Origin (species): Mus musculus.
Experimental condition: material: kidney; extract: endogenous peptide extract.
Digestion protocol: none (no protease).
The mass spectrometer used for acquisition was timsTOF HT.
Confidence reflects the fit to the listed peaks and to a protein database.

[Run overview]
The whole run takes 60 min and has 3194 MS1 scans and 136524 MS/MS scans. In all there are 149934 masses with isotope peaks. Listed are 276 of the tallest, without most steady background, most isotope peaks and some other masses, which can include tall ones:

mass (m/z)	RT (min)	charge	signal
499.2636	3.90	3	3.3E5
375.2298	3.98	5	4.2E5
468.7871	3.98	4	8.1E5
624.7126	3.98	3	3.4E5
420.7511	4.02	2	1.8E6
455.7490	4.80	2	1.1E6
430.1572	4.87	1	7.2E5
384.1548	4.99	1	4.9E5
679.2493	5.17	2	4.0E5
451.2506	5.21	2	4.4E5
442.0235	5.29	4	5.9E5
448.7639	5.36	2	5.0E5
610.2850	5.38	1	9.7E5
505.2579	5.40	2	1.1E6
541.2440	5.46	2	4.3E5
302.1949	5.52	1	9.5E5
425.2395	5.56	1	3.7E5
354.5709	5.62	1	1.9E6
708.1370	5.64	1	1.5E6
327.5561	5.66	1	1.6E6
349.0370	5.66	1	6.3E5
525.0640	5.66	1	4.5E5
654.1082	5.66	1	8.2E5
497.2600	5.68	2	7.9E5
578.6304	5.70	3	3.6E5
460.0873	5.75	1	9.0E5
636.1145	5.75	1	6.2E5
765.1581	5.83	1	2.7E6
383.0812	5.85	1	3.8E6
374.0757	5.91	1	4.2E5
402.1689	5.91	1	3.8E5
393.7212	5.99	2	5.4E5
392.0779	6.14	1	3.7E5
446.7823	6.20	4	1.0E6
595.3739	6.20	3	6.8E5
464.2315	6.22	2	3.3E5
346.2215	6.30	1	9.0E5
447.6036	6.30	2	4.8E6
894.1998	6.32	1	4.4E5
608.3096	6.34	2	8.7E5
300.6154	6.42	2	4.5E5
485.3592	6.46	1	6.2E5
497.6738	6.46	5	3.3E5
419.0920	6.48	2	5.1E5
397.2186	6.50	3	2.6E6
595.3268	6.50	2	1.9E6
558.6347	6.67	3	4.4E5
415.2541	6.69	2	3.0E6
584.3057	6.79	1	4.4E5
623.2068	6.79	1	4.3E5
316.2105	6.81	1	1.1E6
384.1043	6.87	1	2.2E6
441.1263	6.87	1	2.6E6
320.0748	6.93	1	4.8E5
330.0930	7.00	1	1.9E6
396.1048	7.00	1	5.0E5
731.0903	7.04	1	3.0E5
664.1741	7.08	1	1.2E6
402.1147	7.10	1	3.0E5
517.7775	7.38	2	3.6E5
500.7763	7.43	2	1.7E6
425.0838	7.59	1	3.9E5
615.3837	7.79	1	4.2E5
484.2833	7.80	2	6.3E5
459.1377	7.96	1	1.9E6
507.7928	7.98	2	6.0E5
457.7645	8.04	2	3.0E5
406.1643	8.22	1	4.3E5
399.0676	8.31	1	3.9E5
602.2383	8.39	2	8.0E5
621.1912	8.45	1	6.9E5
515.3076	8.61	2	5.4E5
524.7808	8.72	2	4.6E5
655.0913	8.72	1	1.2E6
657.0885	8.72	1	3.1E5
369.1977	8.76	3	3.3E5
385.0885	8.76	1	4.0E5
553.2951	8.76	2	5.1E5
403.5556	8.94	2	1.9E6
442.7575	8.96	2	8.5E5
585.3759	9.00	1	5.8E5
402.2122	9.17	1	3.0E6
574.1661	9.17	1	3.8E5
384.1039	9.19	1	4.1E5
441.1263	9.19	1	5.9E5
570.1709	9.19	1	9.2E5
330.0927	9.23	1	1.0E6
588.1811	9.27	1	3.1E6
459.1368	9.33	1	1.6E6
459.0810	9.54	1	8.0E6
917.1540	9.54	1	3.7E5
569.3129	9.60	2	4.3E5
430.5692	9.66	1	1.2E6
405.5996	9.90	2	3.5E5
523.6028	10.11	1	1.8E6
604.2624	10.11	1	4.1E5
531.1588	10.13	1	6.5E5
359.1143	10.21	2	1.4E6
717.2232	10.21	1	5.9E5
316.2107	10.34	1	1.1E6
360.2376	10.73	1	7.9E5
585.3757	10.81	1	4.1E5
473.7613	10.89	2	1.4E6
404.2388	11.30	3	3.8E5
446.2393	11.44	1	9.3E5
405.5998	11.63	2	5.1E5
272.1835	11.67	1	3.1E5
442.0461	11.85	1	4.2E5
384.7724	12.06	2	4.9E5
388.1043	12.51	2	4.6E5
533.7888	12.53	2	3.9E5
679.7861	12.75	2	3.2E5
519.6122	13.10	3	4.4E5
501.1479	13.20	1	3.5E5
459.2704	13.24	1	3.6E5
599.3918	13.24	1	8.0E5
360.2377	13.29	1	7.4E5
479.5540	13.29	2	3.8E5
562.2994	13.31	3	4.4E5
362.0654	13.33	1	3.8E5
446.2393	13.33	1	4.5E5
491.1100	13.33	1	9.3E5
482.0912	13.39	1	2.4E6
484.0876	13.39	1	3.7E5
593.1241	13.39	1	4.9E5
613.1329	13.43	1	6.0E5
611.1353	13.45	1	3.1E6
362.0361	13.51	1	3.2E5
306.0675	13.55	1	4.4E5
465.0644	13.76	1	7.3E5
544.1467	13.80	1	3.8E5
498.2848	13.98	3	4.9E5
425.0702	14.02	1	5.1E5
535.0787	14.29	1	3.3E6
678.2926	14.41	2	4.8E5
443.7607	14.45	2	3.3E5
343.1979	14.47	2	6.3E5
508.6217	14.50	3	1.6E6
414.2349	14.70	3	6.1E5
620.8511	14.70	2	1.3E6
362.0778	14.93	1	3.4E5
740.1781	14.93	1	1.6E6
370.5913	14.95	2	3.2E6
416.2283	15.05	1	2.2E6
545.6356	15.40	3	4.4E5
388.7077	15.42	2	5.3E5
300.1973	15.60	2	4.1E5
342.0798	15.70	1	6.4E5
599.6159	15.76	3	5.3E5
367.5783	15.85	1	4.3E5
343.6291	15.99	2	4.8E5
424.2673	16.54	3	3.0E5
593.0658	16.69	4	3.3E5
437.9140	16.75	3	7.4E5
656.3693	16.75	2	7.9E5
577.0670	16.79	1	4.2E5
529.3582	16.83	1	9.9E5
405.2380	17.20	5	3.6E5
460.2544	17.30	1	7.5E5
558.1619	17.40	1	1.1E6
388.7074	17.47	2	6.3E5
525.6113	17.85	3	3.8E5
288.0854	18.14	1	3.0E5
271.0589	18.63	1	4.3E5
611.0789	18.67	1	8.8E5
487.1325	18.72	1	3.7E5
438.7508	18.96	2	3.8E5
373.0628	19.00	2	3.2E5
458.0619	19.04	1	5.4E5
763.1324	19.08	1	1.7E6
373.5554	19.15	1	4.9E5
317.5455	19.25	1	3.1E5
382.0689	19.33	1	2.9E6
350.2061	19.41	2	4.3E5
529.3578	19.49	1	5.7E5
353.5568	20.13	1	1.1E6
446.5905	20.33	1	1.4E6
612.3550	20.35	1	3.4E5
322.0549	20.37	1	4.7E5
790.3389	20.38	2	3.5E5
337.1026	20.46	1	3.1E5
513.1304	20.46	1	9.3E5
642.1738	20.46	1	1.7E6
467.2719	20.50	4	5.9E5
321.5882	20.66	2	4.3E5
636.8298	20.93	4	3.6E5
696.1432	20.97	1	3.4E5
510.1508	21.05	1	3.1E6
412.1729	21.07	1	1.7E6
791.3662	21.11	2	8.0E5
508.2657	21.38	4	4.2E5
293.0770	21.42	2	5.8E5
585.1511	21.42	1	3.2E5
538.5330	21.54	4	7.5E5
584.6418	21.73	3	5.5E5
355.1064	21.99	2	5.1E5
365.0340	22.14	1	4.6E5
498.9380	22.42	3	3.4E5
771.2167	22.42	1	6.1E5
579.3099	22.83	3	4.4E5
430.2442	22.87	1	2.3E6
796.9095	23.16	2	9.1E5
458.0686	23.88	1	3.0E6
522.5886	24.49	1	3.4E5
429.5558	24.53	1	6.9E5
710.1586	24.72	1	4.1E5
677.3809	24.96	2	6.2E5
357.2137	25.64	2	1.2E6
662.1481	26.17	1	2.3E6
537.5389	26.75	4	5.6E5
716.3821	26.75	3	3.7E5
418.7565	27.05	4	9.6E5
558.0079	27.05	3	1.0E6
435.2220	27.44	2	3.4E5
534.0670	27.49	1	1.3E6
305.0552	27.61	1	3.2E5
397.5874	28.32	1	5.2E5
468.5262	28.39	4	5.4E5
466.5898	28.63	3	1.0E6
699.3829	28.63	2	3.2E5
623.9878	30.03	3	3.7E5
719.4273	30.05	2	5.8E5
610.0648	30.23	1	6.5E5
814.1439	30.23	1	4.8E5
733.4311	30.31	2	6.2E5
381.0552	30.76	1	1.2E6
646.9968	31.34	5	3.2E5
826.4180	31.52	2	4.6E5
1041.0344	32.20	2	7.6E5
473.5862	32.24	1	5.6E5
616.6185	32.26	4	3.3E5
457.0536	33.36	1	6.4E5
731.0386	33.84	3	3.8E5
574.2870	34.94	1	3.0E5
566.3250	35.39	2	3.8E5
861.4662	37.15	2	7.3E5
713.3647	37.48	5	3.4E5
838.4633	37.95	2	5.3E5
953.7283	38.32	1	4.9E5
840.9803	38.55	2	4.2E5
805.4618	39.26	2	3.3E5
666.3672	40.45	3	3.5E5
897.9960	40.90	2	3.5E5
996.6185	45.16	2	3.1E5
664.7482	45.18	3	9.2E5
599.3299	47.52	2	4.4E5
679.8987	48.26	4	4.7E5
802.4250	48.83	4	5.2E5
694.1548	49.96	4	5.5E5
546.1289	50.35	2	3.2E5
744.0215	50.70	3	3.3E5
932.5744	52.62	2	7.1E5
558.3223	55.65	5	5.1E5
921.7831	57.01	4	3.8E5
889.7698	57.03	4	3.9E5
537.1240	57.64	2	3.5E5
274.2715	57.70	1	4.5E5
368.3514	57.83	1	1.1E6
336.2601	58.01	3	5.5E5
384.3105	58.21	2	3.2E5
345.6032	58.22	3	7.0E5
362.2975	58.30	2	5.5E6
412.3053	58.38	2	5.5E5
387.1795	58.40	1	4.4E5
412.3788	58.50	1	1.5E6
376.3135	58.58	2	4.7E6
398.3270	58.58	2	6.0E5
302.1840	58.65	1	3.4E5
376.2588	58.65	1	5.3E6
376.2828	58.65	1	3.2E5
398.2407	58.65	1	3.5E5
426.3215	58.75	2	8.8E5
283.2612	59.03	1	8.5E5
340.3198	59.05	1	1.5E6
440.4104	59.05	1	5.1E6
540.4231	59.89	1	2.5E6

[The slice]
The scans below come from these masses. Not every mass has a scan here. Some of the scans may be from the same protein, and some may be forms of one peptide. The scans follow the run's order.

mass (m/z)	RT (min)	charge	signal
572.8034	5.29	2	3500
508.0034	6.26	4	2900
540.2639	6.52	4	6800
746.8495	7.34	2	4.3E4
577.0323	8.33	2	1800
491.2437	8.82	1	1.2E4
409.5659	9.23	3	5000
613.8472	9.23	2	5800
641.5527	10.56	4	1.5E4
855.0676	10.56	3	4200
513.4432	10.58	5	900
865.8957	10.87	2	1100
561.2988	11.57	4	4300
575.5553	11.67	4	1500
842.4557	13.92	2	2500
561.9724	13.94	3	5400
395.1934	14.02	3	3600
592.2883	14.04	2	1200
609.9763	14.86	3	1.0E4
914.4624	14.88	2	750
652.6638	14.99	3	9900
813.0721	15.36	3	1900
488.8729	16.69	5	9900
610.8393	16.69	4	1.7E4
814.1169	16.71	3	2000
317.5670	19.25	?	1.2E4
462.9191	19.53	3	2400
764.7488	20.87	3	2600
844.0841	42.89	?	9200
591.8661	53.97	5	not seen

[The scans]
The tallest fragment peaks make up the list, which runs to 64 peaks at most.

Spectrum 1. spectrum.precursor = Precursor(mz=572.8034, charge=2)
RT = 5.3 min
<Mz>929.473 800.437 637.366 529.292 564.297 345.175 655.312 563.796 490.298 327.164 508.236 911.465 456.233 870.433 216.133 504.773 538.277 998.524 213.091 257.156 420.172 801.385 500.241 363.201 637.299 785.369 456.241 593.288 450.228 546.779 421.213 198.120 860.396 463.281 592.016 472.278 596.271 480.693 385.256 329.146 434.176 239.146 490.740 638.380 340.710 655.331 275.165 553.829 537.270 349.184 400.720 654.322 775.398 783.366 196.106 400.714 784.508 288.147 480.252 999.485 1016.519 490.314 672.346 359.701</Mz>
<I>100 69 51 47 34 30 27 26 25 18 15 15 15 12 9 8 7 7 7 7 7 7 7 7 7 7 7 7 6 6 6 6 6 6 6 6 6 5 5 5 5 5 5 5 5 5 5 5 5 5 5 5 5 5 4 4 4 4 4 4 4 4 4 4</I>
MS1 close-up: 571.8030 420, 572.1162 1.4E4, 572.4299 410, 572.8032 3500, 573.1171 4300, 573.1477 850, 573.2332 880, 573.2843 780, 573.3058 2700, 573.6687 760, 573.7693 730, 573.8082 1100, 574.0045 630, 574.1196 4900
What each peak is: 198.120 b2-H2O, 216.133 b2, 327.164 b3-H2O, 345.175 b3, 363.201 internal-FSK, 385.256 y3-H2O, 400.720 y6 2+, 456.233 y7-H2O 2+, 490.298 y4, 490.740 b8-H2O 2+, 508.236 b4, 529.292 y8 2+, 563.796 precursor-H2O 2+, 564.297 precursor-NH3 2+, 637.299 b5-H2O, 637.366 y5, 655.312 b5, 800.437 y6, 870.433 b7, 911.465 y7-H2O, 929.473 y7
Sequences that fit:
#1 SKEYFSKQK [99%]
Source protein: Peroxiredoxin-1 (Prdx1, P35700)

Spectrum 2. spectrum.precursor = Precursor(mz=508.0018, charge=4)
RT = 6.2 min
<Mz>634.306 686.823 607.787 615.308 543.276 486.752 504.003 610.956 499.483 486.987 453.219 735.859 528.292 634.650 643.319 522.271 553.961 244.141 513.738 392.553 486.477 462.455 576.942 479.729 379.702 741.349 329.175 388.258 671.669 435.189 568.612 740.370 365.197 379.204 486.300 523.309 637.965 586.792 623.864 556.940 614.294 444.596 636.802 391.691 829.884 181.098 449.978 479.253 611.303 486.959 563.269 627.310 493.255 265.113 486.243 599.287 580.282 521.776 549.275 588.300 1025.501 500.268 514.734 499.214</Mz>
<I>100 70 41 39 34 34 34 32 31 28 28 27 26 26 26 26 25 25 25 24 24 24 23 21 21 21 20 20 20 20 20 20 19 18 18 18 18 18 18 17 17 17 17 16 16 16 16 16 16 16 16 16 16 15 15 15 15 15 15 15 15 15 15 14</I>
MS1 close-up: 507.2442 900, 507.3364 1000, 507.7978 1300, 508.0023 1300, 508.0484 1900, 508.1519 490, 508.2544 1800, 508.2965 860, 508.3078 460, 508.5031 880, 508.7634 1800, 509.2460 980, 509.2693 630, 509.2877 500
What each peak is: 329.175 b6 2+, 379.204 y6 2+, 486.243 b4-NH3, 493.255 y8 2+, 513.738 b11-H2O 2+, 521.776 y9 2+, 543.276 b5-NH3, 563.269 b12-H2O 2+, 634.306 y18 3+, 636.802 b13 2+, 643.319 y12 2+, 686.823 y13 2+, 740.370 y6-NH3, 741.349 b15-NH3 2+, 1025.501 y9-NH3
Sequences that fit:
#1 KSRMGPSGGEGVEPERREA [90%]
Source protein: LIM and SH3 domain protein 1 (Lasp1, Q61792)

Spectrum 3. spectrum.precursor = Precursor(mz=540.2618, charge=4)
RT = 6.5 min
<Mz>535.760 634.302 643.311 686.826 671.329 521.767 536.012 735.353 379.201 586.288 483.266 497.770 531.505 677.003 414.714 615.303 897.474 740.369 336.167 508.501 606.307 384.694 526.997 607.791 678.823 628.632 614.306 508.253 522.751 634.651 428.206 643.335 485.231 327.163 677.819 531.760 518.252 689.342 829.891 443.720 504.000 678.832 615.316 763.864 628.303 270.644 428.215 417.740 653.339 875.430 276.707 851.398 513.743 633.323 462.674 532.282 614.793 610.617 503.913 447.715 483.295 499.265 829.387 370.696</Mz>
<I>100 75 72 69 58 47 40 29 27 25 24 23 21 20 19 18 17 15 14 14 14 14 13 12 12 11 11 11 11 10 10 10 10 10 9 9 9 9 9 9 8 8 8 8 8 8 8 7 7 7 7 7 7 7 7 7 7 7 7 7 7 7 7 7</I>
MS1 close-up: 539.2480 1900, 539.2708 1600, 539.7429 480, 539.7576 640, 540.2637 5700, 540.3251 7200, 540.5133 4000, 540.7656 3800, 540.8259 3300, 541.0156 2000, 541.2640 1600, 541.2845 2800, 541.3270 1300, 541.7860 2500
Compared with scan 2, this peptide measures about 129.04 Da heavier. The peaks in common include that scan's y6 2+, y9 2+, y12 2+, y13 2+ and y18 3+.
What each peak is: 327.163 b3-H2O, 336.167 b6-H2O 2+, 379.201 y6 2+, 384.694 b7-H2O 2+, 428.206 b8-H2O 2+, 443.720 y7 2+, 483.266 b4-H2O, 485.231 b10-H2O 2+, 521.767 y9 2+, 535.760 precursor-H2O 4+, 536.012 precursor-NH3 4+, 586.288 y10 2+, 614.306 b5-H2O, 614.793 y11 2+, 634.302 y18 3+, 643.311 y12 2+, 671.329 b6-H2O, 677.003 y19 3+, 677.819 y13-H2O 2+, 686.826 y13 2+, 689.342 b6, 735.353 y14 2+, 740.369 y6-NH3, 763.864 y15 2+, 829.387 y16 2+, 829.891 y16 2+ M+1
Sequences that fit:
#1 EKSRMGPSGGEGVEPERREA [99%]
Source protein: LIM and SH3 domain protein 1 (Lasp1, Q61792)

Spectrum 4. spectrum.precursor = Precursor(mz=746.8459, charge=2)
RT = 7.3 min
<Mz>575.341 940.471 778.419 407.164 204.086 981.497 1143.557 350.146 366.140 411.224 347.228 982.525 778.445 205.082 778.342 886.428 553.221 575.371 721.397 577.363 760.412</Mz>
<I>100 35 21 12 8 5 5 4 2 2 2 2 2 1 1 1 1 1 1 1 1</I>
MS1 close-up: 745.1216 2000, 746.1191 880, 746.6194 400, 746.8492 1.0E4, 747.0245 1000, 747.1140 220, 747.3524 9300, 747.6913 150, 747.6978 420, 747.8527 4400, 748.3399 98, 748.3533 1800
What each peak is: 553.221 b6-H2O, 721.397 y7, 760.412 y8-H2O, 778.419 y8
Sequences that fit:
#1 PDVSGDGSGILFGSGQ [60%]
#2 something else [40%]
Source protein: Aggrecan core protein (Acan, Q61282), if the peptide is right

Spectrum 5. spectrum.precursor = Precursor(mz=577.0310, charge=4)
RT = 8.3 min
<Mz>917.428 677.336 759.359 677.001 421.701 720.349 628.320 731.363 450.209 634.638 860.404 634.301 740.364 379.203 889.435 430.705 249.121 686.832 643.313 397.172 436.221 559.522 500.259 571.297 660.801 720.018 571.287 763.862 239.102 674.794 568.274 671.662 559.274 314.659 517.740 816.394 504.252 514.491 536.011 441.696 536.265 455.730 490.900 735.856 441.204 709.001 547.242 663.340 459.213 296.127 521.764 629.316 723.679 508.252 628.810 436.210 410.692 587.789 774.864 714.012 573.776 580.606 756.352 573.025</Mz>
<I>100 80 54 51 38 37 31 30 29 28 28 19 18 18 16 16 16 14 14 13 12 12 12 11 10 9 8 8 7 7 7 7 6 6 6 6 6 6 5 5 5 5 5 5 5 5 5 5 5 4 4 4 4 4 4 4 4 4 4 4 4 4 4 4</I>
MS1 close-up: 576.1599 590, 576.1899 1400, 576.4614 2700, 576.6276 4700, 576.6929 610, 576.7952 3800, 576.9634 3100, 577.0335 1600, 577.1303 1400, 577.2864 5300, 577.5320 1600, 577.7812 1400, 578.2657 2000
Against scan 3, this peptide measures about 147.08 Da heavier. Shared peaks include that scan's y6 2+, y9 2+, y12 2+, y13 2+, y15 2+, y18 3+ and y19 3+.
What each peak is: 249.121 a2, 379.203 y6 2+, 521.764 y9 2+, 571.297 internal-ERRE, 634.301 y18 3+, 634.638 y18 3+ M+1, 643.313 y12 2+, 660.801 b13 2+, 677.001 y19 3+, 677.336 y19 3+ M+1, 686.832 y13 2+, 720.018 y20 3+, 740.364 y6-NH3, 763.862 y15 2+, 774.864 b15 2+
Sequences that fit:
#1 FEKSRMGPSGGEGVEPERREA [90%]
Source protein: LIM and SH3 domain protein 1 (Lasp1, Q61792)

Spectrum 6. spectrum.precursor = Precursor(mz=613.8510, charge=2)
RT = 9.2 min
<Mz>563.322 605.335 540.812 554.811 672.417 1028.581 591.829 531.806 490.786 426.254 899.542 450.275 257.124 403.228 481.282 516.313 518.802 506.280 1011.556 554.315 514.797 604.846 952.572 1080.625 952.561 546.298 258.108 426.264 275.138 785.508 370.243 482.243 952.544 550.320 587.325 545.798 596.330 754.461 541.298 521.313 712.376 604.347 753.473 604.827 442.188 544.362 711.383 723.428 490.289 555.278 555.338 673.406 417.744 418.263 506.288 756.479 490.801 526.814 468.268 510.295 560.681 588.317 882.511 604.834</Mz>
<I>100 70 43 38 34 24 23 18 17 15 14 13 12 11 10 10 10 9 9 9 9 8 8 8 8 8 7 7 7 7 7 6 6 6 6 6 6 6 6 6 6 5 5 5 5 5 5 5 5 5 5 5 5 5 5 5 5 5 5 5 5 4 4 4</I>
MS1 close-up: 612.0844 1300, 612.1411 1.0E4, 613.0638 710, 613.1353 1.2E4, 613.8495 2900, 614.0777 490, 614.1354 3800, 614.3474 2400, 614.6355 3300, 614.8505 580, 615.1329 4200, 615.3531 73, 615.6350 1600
What each peak is: 257.124 y2-H2O, 258.108 y2-NH3, 275.138 y2, 370.243 internal-LKQ, 403.228 y3, 442.188 b4, 450.275 y7 2+, 468.268 b8-NH3 2+, 506.280 y8-NH3 2+, 514.797 y8 2+, 516.313 y4, 531.806 b9-H2O 2+, 540.812 b9 2+, 554.315 y9-H2O 2+, 554.811 y9-NH3 2+, 555.278 b5, 563.322 y9 2+, 604.846 precursor-H2O 2+, 605.335 precursor-NH3 2+, 672.417 y5, 711.383 b6, 785.508 y6, 882.511 y7-NH3, 899.542 y7, 952.561 b8, 1011.556 y8-NH3, 1028.581 y8, 1080.625 b9
Sequences that fit:
#1 TPENLRLKQQ [99%]
Source protein: LIM and SH3 domain protein 1 (Lasp1, Q61792) (or a close relative)

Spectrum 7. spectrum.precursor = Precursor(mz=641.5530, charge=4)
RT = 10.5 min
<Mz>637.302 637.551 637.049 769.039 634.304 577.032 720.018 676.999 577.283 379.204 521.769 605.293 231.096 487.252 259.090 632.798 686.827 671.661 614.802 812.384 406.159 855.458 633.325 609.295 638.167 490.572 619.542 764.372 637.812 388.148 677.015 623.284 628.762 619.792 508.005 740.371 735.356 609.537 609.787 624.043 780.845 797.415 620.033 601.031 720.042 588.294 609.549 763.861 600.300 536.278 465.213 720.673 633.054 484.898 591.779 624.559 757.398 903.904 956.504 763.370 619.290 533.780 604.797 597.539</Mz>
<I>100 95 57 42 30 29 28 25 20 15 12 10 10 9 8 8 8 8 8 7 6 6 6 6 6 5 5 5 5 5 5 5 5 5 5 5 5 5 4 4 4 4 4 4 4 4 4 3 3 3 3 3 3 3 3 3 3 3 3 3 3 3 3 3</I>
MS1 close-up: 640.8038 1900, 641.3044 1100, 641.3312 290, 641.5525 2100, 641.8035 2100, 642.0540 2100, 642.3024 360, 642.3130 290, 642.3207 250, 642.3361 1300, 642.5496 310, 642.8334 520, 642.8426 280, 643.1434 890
Relative to scan 5, this peptide measures about 258.09 Da heavier. The peaks in common include that scan's y6 2+, y9 2+, y13 2+, y15 2+, y18 3+, y19 3+ and y20 3+. Moved by the same mass, divided by the ion's charge: scan 5's b15 2+ to 903.904 (b17 2+ here).
What each peak is: 231.096 a2, 259.090 b2, 379.204 y6 2+, 388.148 b3-H2O, 406.159 b3, 490.572 y14 3+, 521.769 y9 2+, 577.032 y21 4+, 577.283 y10-H2O 2+, 605.293 y17 3+, 609.295 y22 4+, 609.549 y22 4+ M+1, 614.802 y11 2+, 634.304 y18 3+, 637.049 precursor-H2O 4+, 637.302 precursor-NH3 4+, 637.551 precursor-NH3 4+ M+1, 676.999 y19 3+, 686.827 y13 2+, 720.018 y20 3+, 735.356 y14 2+, 740.371 y6-NH3, 757.398 y6, 763.861 y15 2+, 769.039 y21 3+, 780.845 b15-H2O 2+, 903.904 b17 2+
Sequences that fit:
#1 EEFEKSRMGPSGGEGVEPERREA [99%]
Source protein: LIM and SH3 domain protein 1 (Lasp1, Q61792)

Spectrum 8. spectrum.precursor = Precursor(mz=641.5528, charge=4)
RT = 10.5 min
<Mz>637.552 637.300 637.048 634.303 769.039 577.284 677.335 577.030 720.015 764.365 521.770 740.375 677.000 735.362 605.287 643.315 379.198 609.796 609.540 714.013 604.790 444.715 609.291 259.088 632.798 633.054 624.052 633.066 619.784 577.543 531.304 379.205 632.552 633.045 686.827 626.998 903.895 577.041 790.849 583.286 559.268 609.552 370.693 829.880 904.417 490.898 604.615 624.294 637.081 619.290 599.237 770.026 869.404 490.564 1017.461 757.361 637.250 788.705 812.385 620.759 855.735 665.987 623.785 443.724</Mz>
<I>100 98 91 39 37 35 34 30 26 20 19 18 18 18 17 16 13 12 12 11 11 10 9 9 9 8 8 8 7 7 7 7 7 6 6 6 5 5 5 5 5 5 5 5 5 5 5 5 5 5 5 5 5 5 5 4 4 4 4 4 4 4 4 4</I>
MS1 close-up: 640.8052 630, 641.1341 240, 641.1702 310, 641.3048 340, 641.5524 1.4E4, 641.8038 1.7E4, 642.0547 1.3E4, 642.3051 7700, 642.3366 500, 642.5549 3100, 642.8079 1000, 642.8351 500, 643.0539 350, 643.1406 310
The same precursor as scan 7 and at about the same time. Shared peaks include scan 7's y14 3+, y17 3+, y18 3+, y19 3+, y20 3+, y21 3+, y21 4+ and y22 4+.
What each peak is: 259.088 b2, 370.693 y6-NH3 2+, 379.198 y6 2+, 443.724 y7 2+, 444.715 b7-H2O 2+, 490.564 y14 3+, 490.898 y14 3+ M+1, 521.770 y9 2+, 531.304 y4, 577.030 y21 4+, 577.284 y10-H2O 2+, 605.287 y17 3+, 609.291 y22 4+, 609.540 y22 4+ M+1, 609.796 y22 4+ M+2, 634.303 y18 3+, 637.048 precursor-H2O 4+, 637.300 precursor-NH3 4+, 637.552 precursor-NH3 4+ M+1, 643.315 y12 2+, 677.000 y19 3+, 677.335 y19 3+ M+1, 686.827 y13 2+, 720.015 y20 3+, 735.362 y14 2+, 740.375 y6-NH3, 769.039 y21 3+, 869.404 y7-NH3, 903.895 b17 2+
Sequences that fit:
#1 EEFEKSRMGPSGGEGVEPERREA [99%]
Source protein: LIM and SH3 domain protein 1 (Lasp1, Q61792)

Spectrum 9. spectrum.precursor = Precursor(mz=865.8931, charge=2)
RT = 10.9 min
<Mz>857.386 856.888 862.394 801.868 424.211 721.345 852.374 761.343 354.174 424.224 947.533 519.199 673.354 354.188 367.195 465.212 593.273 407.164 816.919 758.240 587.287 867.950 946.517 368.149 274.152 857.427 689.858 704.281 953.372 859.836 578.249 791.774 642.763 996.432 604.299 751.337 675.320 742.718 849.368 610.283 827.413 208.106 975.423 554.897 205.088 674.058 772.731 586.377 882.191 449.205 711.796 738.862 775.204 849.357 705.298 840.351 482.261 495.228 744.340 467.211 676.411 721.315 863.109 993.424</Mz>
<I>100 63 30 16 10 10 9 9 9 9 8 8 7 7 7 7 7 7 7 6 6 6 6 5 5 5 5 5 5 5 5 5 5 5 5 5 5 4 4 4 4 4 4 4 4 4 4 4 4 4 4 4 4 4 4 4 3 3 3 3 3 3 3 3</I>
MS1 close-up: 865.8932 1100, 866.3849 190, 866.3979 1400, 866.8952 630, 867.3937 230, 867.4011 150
What each peak is: 208.106 b2-H2O, 354.174 b3, 367.195 y3, 424.224 y4, 465.212 b4-NH3, 587.287 y5, 593.273 b5-NH3, 610.283 b5, 721.315 b6-NH3, 744.340 y13-H2O 2+, 761.343 y7, 801.868 y14 2+, 852.374 b7-NH3, 856.888 precursor-H2O 2+, 857.386 precursor-NH3 2+, 862.394 y8, 975.423 y9-H2O, 993.424 y9
Sequences that fit:
#1 QPQQQQMTSSYGGYK [99%]
Source protein: LIM and SH3 domain protein 1 (Lasp1, Q61792)

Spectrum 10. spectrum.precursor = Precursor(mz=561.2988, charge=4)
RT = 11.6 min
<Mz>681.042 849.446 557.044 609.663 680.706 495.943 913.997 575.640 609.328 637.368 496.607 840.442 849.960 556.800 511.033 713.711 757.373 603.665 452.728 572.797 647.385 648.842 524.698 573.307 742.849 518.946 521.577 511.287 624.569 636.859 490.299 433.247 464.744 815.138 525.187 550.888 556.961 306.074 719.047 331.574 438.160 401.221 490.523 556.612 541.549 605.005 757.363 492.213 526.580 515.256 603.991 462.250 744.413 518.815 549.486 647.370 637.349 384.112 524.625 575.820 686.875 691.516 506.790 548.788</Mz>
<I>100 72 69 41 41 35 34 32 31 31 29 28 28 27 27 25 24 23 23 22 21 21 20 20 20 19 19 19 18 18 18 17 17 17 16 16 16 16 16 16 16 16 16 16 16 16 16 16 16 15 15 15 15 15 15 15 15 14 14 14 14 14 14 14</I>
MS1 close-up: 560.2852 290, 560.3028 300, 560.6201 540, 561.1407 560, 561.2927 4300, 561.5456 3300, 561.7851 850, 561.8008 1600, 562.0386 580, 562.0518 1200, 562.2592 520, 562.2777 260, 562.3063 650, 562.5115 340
What each peak is: 490.299 y4, 495.943 y12 3+, 556.800 precursor-H2O 4+, 557.044 precursor-NH3 4+, 572.797 y9 2+, 609.328 y15 3+, 609.663 y15 3+ M+1, 636.859 y10 2+, 637.368 y5, 648.842 b12-NH3 2+, 680.706 y17 3+, 719.047 y18 3+, 757.373 b7, 840.442 y14-H2O 2+, 849.446 y14 2+
Sequences that fit:
#1 SDTIKPDVNKSKEYFSKQK [99%]
Source protein: Peroxiredoxin-1 (Prdx1, P35700)

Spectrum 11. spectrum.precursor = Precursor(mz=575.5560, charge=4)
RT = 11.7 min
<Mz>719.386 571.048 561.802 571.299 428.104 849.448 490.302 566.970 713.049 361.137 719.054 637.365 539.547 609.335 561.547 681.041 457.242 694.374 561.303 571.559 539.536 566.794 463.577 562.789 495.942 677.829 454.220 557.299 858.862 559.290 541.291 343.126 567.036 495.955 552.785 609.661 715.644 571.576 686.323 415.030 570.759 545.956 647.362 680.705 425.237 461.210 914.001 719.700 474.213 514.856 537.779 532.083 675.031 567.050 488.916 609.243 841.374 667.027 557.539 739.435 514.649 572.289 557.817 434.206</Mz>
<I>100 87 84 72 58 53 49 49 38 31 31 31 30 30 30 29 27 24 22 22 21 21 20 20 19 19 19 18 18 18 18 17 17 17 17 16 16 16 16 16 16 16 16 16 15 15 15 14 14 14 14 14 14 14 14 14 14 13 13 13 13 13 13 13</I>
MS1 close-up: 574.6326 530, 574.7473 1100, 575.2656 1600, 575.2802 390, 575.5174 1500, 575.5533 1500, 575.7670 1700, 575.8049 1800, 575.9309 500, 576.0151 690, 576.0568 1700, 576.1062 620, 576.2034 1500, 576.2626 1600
Compared with scan 10, the neutral mass is about 57.03 Da heavier. The peaks in common include that scan's y4, y5, y12 3+, y14 2+, y15 3+, y17 3+ and y18 3+.
What each peak is: 343.126 b4-H2O, 361.137 b4, 457.242 b9 2+, 474.213 b5, 490.302 y4, 495.942 y12 3+, 561.303 y19 4+, 571.048 precursor-H2O 4+, 571.299 precursor-NH3 4+, 609.335 y15 3+, 637.365 y5, 680.705 y17 3+, 681.041 y17 3+ M+1, 719.054 y18 3+, 849.448 y14 2+
Sequences that fit:
#1 GSDTIKPDVNKSKEYFSKQK [90%]
Source protein: Peroxiredoxin-1 (Prdx1, P35700)

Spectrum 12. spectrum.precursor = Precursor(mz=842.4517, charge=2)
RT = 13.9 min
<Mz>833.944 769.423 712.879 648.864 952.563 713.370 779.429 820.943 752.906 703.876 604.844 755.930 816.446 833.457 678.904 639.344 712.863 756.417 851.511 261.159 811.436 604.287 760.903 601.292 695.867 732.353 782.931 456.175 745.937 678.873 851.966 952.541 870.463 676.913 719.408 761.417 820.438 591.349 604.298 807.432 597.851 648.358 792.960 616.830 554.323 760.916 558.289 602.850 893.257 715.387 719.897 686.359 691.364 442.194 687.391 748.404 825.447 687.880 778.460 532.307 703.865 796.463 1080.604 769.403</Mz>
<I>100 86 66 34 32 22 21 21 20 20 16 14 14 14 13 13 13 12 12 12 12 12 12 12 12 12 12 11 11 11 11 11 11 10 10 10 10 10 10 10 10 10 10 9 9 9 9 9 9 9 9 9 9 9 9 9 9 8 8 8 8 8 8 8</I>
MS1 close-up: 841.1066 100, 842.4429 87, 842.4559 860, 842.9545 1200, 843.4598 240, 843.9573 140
Relative to scan 6, this peptide measures about 457.20 Da heavier. Shared peaks include that scan's b4, b8 and b9. Shifted by that mass, divided by the ion's charge: scan 6's b9 2+ to 769.423 (b13 2+ here), y2 to 732.353 (y6 here).
What each peak is: 442.194 b4, 532.307 b9-NH3 2+, 604.298 y5, 604.844 b10 2+, 639.344 b11-H2O 2+, 648.358 b11 2+, 703.876 b12-H2O 2+, 712.879 b12 2+, 732.353 y6, 760.903 b13-NH3 2+, 769.423 b13 2+, 782.931 y13-H2O 2+, 807.432 b7-NH3, 833.457 precursor-H2O 2+, 833.944 precursor-NH3 2+, 952.563 b8, 1080.604 b9
Sequences that fit:
#1 TPENLRLKQQSELQ [99%]
Source protein: LIM and SH3 domain protein 1 (Lasp1, Q61792) (or a close relative)

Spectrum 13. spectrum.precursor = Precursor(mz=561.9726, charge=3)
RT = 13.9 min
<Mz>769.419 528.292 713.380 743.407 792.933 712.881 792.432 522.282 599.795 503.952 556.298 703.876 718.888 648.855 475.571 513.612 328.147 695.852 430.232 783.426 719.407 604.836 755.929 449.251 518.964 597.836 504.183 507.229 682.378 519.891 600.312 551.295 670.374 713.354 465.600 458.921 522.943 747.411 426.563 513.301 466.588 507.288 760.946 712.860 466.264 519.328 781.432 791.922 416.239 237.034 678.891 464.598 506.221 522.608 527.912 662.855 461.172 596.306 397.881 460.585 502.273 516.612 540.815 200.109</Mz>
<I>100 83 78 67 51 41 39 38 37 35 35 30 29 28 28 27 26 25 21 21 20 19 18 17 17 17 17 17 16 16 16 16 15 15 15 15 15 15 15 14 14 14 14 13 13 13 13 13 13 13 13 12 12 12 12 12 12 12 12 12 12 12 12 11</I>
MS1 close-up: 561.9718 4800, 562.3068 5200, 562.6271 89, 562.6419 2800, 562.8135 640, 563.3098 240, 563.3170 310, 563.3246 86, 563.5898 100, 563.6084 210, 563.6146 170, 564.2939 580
The same neutral mass as scan 12, at another charge and at about the same time. Recurring here: that scan's b10 2+, b12 2+ and b13 2+.
What each peak is: 328.147 b3, 528.292 y13 3+, 540.815 b9 2+, 556.298 precursor-NH3 3+, 604.836 b10 2+, 670.374 y11-NH3 2+, 678.891 y11 2+, 703.876 b12-H2O 2+, 712.881 b12 2+, 743.407 y12 2+, 769.419 b13 2+, 783.426 y13-NH3 2+, 791.922 y13 2+
Sequences that fit:
#1 TPENLRLKQQSELQ [99%]
Source protein: LIM and SH3 domain protein 1 (Lasp1, Q61792) (or a close relative)

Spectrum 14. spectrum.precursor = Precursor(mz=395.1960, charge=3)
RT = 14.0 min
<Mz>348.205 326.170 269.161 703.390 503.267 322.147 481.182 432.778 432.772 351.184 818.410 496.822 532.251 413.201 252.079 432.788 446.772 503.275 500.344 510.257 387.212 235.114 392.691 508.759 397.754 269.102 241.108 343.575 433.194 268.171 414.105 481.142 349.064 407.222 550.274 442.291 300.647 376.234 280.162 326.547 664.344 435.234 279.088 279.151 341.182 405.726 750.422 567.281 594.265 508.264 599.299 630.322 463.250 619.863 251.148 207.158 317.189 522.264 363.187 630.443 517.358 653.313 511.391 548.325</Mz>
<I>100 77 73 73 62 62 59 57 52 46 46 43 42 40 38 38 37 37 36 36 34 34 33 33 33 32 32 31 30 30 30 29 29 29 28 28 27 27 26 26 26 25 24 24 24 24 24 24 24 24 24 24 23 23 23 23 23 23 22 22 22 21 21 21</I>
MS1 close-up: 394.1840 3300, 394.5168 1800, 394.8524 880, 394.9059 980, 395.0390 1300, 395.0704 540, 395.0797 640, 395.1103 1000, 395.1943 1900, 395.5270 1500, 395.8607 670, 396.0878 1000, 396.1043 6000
What each peak is: 241.108 a2, 251.148 y2-H2O, 269.102 b2, 269.161 y2, 481.182 b4, 503.275 y4, 594.265 b5, 703.390 y6, 818.410 y7
Sequences that fit:
#1 MHPDLSPHLH [99%]
Source protein: COX assembly mitochondrial protein 2 homolog (Cmc2, Q8K199)

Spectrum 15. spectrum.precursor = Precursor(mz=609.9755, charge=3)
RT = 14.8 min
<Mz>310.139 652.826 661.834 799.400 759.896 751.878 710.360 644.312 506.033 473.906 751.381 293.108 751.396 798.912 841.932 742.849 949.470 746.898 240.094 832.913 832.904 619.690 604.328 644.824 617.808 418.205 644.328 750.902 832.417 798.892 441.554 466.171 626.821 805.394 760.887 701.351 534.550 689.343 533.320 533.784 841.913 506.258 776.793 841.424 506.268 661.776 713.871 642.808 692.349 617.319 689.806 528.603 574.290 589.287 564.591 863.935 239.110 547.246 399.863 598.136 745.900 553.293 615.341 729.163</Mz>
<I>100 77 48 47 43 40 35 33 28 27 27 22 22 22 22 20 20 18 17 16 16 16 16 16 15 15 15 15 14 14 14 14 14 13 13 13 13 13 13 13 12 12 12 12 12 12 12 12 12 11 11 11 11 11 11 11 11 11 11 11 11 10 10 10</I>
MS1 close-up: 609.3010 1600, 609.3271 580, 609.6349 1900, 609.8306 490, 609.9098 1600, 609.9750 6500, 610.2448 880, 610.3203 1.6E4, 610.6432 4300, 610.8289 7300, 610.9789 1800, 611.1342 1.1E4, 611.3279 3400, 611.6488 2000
What each peak is: 310.139 y2, 418.205 b7-H2O 2+, 506.258 y4, 574.290 b10-NH3 2+, 652.826 b12-H2O 2+, 661.834 b12 2+, 701.351 b13-H2O 2+, 710.360 b13 2+, 751.381 b14-NH3 2+, 751.878 b14-NH3 2+ M+1, 759.896 b14 2+, 832.417 b15-H2O 2+, 832.913 b15-NH3 2+, 841.424 b15 2+, 841.913 y15-NH3 2+, 841.932 b15 2+ M+1, 949.470 b8-NH3
Sequences that fit:
#1 QQPQPHHIPTSAPVYQ [90%]
Source protein: LIM and SH3 domain protein 1 (Lasp1, Q61792)

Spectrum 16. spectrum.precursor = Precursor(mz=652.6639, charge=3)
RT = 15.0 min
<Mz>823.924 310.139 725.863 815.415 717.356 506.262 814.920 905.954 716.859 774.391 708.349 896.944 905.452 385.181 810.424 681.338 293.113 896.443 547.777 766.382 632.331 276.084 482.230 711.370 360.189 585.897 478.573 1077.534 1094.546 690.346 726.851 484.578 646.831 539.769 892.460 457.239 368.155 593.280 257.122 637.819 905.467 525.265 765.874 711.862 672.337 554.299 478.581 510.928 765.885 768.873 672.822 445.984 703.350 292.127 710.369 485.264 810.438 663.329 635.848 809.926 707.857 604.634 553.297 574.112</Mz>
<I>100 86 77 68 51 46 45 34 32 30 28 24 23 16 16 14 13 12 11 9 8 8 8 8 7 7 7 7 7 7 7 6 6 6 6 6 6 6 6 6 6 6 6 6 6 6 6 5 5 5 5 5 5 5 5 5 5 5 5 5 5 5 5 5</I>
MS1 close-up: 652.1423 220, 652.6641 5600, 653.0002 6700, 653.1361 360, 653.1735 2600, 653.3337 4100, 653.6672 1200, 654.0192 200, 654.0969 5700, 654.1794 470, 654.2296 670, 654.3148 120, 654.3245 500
Relative to scan 15, this peptide measures about 128.07 Da heavier. The peaks in common include scan 15's y2 and y4. Shifted by that mass, divided by the ion's charge: scan 15's b12 2+ to 725.863 (b13 2+ here), b13 2+ to 774.391 (b14 2+ here), b14 2+ to 823.924 (b15 2+ here), b15 2+ to 905.452 (b16 2+ here).
What each peak is: 257.122 b2, 292.127 y2-H2O, 293.113 y2-NH3, 310.139 y2, 360.189 internal-PVY, 368.155 b3-NH3, 385.181 b3, 482.230 b4, 485.264 internal-PHHI, 506.262 y4, 547.777 b9 2+, 553.297 internal-PTSAPV, 637.819 b11-H2O 2+, 646.831 b11 2+, 681.338 b12-H2O 2+, 690.346 b12 2+, 710.369 internal-PQPHHI, 716.859 b13-H2O 2+, 717.356 b13-NH3 2+, 725.863 b13 2+, 765.874 b14-NH3 2+, 766.382 b14-NH3 2+ M+1, 774.391 b14 2+, 814.920 b15-H2O 2+, 815.415 b15-NH3 2+, 823.924 b15 2+, 896.443 b16-H2O 2+, 896.944 b16-NH3 2+, 905.452 b16 2+, 905.954 y16-NH3 2+, 1077.534 b9-NH3, 1094.546 b9
Sequences that fit:
#1 QQQPQPHHIPTSAPVYQ [99%]
Source protein: LIM and SH3 domain protein 1 (Lasp1, Q61792)

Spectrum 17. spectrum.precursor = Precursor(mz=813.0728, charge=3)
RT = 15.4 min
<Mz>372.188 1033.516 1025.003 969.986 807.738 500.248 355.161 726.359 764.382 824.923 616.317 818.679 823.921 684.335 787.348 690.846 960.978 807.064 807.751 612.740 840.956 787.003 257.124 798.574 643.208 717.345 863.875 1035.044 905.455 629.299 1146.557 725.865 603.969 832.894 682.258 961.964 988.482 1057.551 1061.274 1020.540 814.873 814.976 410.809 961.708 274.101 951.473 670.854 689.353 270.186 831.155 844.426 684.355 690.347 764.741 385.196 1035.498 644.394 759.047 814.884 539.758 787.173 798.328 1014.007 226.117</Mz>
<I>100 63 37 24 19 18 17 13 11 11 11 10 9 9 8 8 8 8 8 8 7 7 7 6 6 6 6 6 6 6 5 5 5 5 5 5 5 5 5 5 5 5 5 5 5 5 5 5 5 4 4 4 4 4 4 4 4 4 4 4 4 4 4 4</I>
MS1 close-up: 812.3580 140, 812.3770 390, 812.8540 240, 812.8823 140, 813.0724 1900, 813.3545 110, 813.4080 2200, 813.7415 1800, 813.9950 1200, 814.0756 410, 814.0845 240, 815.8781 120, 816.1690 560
Compared with scan 16, this peptide measures about 481.23 Da heavier. Shared peaks include scan 16's b2, b12 2+, b13 2+, b15 2+ and b16 2+.
What each peak is: 257.124 b2, 355.161 y3-NH3, 372.188 y3, 500.248 y4, 690.347 b12 2+, 717.345 b13-NH3 2+, 725.865 b13 2+, 807.064 precursor-H2O 3+, 823.921 b15 2+, 905.455 b16 2+, 960.978 b17-NH3 2+, 969.986 y17-NH3 2+, 1025.003 b18-NH3 2+, 1033.516 b18 2+, 1146.557 y20-NH3 2+
Sequences that fit:
#1 QQQPQPHHIPTSAPVYQQPQQ [90%]
Source protein: LIM and SH3 domain protein 1 (Lasp1, Q61792)

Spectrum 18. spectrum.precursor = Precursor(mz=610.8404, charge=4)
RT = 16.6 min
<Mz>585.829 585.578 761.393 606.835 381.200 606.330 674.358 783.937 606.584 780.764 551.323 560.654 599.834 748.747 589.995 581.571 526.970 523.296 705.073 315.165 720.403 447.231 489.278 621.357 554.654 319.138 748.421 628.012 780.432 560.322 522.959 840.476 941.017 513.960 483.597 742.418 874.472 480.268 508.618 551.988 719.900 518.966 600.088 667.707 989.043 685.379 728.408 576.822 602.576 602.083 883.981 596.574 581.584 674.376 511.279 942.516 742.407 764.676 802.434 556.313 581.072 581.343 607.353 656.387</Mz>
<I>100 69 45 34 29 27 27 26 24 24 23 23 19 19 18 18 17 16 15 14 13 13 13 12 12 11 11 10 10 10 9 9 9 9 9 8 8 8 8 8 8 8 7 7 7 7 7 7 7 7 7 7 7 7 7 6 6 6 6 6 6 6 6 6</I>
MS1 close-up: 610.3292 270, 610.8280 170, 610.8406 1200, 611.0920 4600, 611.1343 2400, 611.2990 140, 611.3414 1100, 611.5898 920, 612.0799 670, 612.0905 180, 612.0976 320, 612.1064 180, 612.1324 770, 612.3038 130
What each peak is: 315.165 internal-ISN, 319.138 y2, 381.200 y6 2+, 447.231 y3, 480.268 b12 3+, 522.959 b13 3+, 523.296 b13 3+ M+1, 560.322 y4, 560.654 b14 3+, 585.578 y19 4+, 585.829 y19 4+ M+1, 606.330 precursor-H2O 4+, 606.584 precursor-NH3 4+, 606.835 precursor-NH3 4+ M+1, 674.358 y5, 705.073 y17 3+, 719.900 b12 2+, 720.403 b12 2+ M+1, 761.393 y6, 780.432 y19 3+, 780.764 y19 3+ M+1, 783.937 b13 2+, 840.476 b14 2+, 874.472 y7, 883.981 b15 2+, 941.017 b16 2+, 989.043 b17-NH3 2+
Sequences that fit:
#1 TPELQRIKKTQDQISNIKYH [90%]
Source protein: LIM and SH3 domain protein 1 (Lasp1, Q61792)

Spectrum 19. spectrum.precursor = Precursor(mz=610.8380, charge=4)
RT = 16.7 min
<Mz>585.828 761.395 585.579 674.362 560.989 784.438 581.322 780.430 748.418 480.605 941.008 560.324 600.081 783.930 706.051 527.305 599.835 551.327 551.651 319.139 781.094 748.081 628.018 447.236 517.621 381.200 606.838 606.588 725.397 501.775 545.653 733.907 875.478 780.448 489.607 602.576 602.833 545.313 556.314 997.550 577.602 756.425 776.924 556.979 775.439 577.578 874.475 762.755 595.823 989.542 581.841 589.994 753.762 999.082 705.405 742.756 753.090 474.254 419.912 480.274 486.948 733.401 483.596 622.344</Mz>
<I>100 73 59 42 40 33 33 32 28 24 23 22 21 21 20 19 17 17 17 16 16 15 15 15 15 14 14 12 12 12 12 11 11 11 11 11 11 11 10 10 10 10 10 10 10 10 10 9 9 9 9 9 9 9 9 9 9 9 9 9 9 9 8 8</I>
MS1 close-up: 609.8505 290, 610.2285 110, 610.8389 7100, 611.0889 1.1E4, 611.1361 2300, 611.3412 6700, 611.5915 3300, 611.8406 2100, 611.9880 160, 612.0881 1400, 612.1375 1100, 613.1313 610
Same precursor as scan 18 and at about the same time. The peaks in common include that scan's y3, y4, y5, y6, y6 2+, y7, y19 3+ and y19 4+.
What each peak is: 319.139 y2, 381.200 y6 2+, 447.236 y3, 480.274 b12 3+, 501.775 y8 2+, 560.324 y4, 585.579 y19 4+, 585.828 y19 4+ M+1, 606.588 precursor-NH3 4+, 606.838 precursor-NH3 4+ M+1, 674.362 y5, 725.397 b6, 748.081 y18 3+, 748.418 y18 3+ M+1, 761.395 y6, 780.430 y19 3+, 783.930 b13 2+, 784.438 b13 2+ M+1, 874.475 y7, 875.478 b15-NH3 2+, 941.008 b16 2+, 997.550 b17 2+
Sequences that fit:
#1 TPELQRIKKTQDQISNIKYH [99%]
Source protein: LIM and SH3 domain protein 1 (Lasp1, Q61792)

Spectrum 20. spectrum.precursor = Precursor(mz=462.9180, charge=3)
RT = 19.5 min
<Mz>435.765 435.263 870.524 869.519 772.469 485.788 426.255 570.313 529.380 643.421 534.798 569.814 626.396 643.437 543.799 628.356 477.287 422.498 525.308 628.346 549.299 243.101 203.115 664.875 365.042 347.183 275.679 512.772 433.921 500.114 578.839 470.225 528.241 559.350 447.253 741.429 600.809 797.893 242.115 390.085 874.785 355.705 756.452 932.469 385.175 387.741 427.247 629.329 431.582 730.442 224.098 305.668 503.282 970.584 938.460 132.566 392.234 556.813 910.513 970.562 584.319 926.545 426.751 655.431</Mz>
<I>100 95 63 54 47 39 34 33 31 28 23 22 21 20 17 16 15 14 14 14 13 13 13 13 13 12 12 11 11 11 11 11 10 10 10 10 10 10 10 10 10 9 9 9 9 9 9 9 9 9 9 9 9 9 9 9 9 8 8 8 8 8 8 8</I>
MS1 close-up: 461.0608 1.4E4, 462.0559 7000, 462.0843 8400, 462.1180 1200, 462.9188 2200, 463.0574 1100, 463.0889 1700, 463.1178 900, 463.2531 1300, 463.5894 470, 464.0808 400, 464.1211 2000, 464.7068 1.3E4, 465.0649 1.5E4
What each peak is: 426.255 y7-H2O 2+, 426.751 y7-NH3 2+, 435.263 y7 2+, 435.765 y7 2+ M+1, 485.788 y8 2+, 529.380 y4, 569.814 y10-H2O 2+, 570.313 y10-NH3 2+, 626.396 y5-NH3, 628.356 y11 2+, 643.421 y5, 772.469 y6, 869.519 y7, 970.562 y8
Sequences that fit:
#1 MVADTPENLRLK [99%]
Source protein: LIM and SH3 domain protein 1 (Lasp1, Q61792)

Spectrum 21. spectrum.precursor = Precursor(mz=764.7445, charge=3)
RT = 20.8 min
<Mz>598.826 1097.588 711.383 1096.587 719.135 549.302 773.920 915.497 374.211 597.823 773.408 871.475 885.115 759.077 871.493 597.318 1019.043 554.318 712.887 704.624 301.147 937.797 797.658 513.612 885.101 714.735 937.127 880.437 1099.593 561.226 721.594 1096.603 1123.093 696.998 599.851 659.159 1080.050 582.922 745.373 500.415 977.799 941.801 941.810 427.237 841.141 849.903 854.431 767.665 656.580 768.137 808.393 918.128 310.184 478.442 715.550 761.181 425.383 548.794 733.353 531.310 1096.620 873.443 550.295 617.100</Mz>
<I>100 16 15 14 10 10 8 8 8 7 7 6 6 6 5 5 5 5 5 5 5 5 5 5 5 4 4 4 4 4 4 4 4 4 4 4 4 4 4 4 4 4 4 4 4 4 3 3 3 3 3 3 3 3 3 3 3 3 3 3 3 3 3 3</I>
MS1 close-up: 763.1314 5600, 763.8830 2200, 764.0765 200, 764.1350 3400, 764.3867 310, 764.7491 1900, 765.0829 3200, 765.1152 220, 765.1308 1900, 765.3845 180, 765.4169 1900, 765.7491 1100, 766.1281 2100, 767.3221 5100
What each peak is: 374.211 y7 2+, 427.237 b9-H2O 2+, 548.794 b11 2+, 550.295 y11 2+, 597.318 b12 2+, 597.823 b12 2+ M+1, 598.826 y12 2+, 711.383 y14 2+, 759.077 precursor-NH3 3+, 773.408 b16 2+, 871.475 b9, 915.497 y9, 1096.587 b11, 1097.588 b11 M+1, 1099.593 y11
Sequences that fit:
#1 TRPPGPPPAPQPPSPAPSPPPRP [60%]
#2 something else [40%]
Source protein: Proline-rich AKT1 substrate 1 (Akt1s1, Q9D1F4), if the peptide is right

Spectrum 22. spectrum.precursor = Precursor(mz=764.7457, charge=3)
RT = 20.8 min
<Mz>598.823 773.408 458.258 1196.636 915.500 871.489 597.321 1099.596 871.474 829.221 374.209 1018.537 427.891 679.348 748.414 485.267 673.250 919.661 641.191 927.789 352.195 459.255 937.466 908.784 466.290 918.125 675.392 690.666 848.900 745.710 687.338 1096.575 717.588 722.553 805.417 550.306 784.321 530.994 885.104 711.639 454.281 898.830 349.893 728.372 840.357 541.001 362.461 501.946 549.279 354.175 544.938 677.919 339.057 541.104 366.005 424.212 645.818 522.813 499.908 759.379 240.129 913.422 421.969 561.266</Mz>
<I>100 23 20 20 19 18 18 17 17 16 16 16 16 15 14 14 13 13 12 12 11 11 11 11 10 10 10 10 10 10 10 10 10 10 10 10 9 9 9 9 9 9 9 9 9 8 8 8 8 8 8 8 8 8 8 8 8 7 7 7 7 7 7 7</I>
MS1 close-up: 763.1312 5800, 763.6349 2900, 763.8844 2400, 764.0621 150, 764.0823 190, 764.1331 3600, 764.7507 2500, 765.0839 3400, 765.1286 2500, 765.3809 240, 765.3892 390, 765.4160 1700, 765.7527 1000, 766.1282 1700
What each peak is: 352.195 b7 2+, 374.209 y7 2+, 458.258 y9 2+, 597.321 b12 2+, 598.823 y12 2+, 773.408 b16 2+, 871.474 b9, 915.500 y9, 1096.575 b11, 1099.596 y11, 1196.636 y12
Sequences that fit:
#1 TRPPGPPPAPQPPSPAPSPPPRP [90%]
Source protein: Proline-rich AKT1 substrate 1 (Akt1s1, Q9D1F4)

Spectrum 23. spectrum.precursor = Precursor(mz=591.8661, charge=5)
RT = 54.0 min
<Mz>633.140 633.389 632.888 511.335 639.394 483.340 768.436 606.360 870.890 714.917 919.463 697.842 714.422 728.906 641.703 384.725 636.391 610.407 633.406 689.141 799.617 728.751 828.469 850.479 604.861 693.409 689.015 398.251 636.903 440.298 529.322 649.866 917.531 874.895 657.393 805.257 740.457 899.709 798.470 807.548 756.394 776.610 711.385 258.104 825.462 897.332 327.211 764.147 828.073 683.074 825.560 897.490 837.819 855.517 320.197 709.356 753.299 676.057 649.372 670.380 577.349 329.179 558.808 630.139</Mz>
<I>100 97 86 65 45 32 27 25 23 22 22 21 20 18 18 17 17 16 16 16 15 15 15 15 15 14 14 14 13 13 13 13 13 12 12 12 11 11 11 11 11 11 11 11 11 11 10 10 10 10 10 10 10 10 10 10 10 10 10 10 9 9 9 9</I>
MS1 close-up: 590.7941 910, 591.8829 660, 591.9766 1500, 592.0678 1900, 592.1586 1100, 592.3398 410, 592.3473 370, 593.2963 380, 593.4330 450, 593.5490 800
What each peak is: no ion series assigned
Sequences that fit: unassigned

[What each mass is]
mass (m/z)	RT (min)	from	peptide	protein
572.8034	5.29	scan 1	SKEYFSKQK	Prdx1
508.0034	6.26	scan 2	KSRMGPSGGEGVEPERREA	Lasp1
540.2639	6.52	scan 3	EKSRMGPSGGEGVEPERREA	Lasp1
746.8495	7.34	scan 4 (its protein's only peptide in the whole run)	PDVSGDGSGILFGSGQ (uncertain)	Acan, if the peptide is right (rests on one peptide)
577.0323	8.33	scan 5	FEKSRMGPSGGEGVEPERREA	Lasp1
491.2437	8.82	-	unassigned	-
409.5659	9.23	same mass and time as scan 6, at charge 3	TPENLRLKQQ	Lasp1 (or a close relative)
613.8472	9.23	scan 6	TPENLRLKQQ	Lasp1 (or a close relative)
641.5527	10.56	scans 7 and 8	EEFEKSRMGPSGGEGVEPERREA	Lasp1
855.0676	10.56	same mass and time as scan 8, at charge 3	EEFEKSRMGPSGGEGVEPERREA	Lasp1
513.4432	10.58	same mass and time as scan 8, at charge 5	EEFEKSRMGPSGGEGVEPERREA	Lasp1
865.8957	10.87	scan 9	QPQQQQMTSSYGGYK	Lasp1
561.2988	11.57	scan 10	SDTIKPDVNKSKEYFSKQK	Prdx1
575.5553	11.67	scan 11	GSDTIKPDVNKSKEYFSKQK	Prdx1
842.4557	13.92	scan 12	TPENLRLKQQSELQ	Lasp1 (or a close relative)
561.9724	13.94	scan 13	TPENLRLKQQSELQ	Lasp1 (or a close relative)
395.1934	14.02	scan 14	MHPDLSPHLH	Cmc2
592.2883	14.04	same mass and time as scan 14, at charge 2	MHPDLSPHLH	Cmc2
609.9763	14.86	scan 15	QQPQPHHIPTSAPVYQ	Lasp1
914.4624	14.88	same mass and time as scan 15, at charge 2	QQPQPHHIPTSAPVYQ	Lasp1
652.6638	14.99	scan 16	QQQPQPHHIPTSAPVYQ	Lasp1
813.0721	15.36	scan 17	QQQPQPHHIPTSAPVYQQPQQ	Lasp1
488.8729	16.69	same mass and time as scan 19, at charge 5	TPELQRIKKTQDQISNIKYH	Lasp1
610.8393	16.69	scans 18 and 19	TPELQRIKKTQDQISNIKYH	Lasp1
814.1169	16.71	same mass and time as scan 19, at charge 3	TPELQRIKKTQDQISNIKYH	Lasp1
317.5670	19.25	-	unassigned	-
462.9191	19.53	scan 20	MVADTPENLRLK	Lasp1
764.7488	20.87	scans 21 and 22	TRPPGPPPAPQPPSPAPSPPPRP	Akt1s1
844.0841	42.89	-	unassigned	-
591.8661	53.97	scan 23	unassigned	-

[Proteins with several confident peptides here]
- Scans 1, 10 and 11: 3 peptides of Peroxiredoxin-1 (Prdx1, P35700). These scans cover residues 180-199 of its 199 residues.
- Scans 2, 3, 5, 6, 7, 8, 9, 12, 13, 15, 16, 17, 18, 19 and 20: 12 peptides of LIM and SH3 domain protein 1 (Lasp1, Q61792). These scans cover residues 64-81, 104-146 and 158-189 of its 263 residues. 2 of the peptides could also come from a close relative.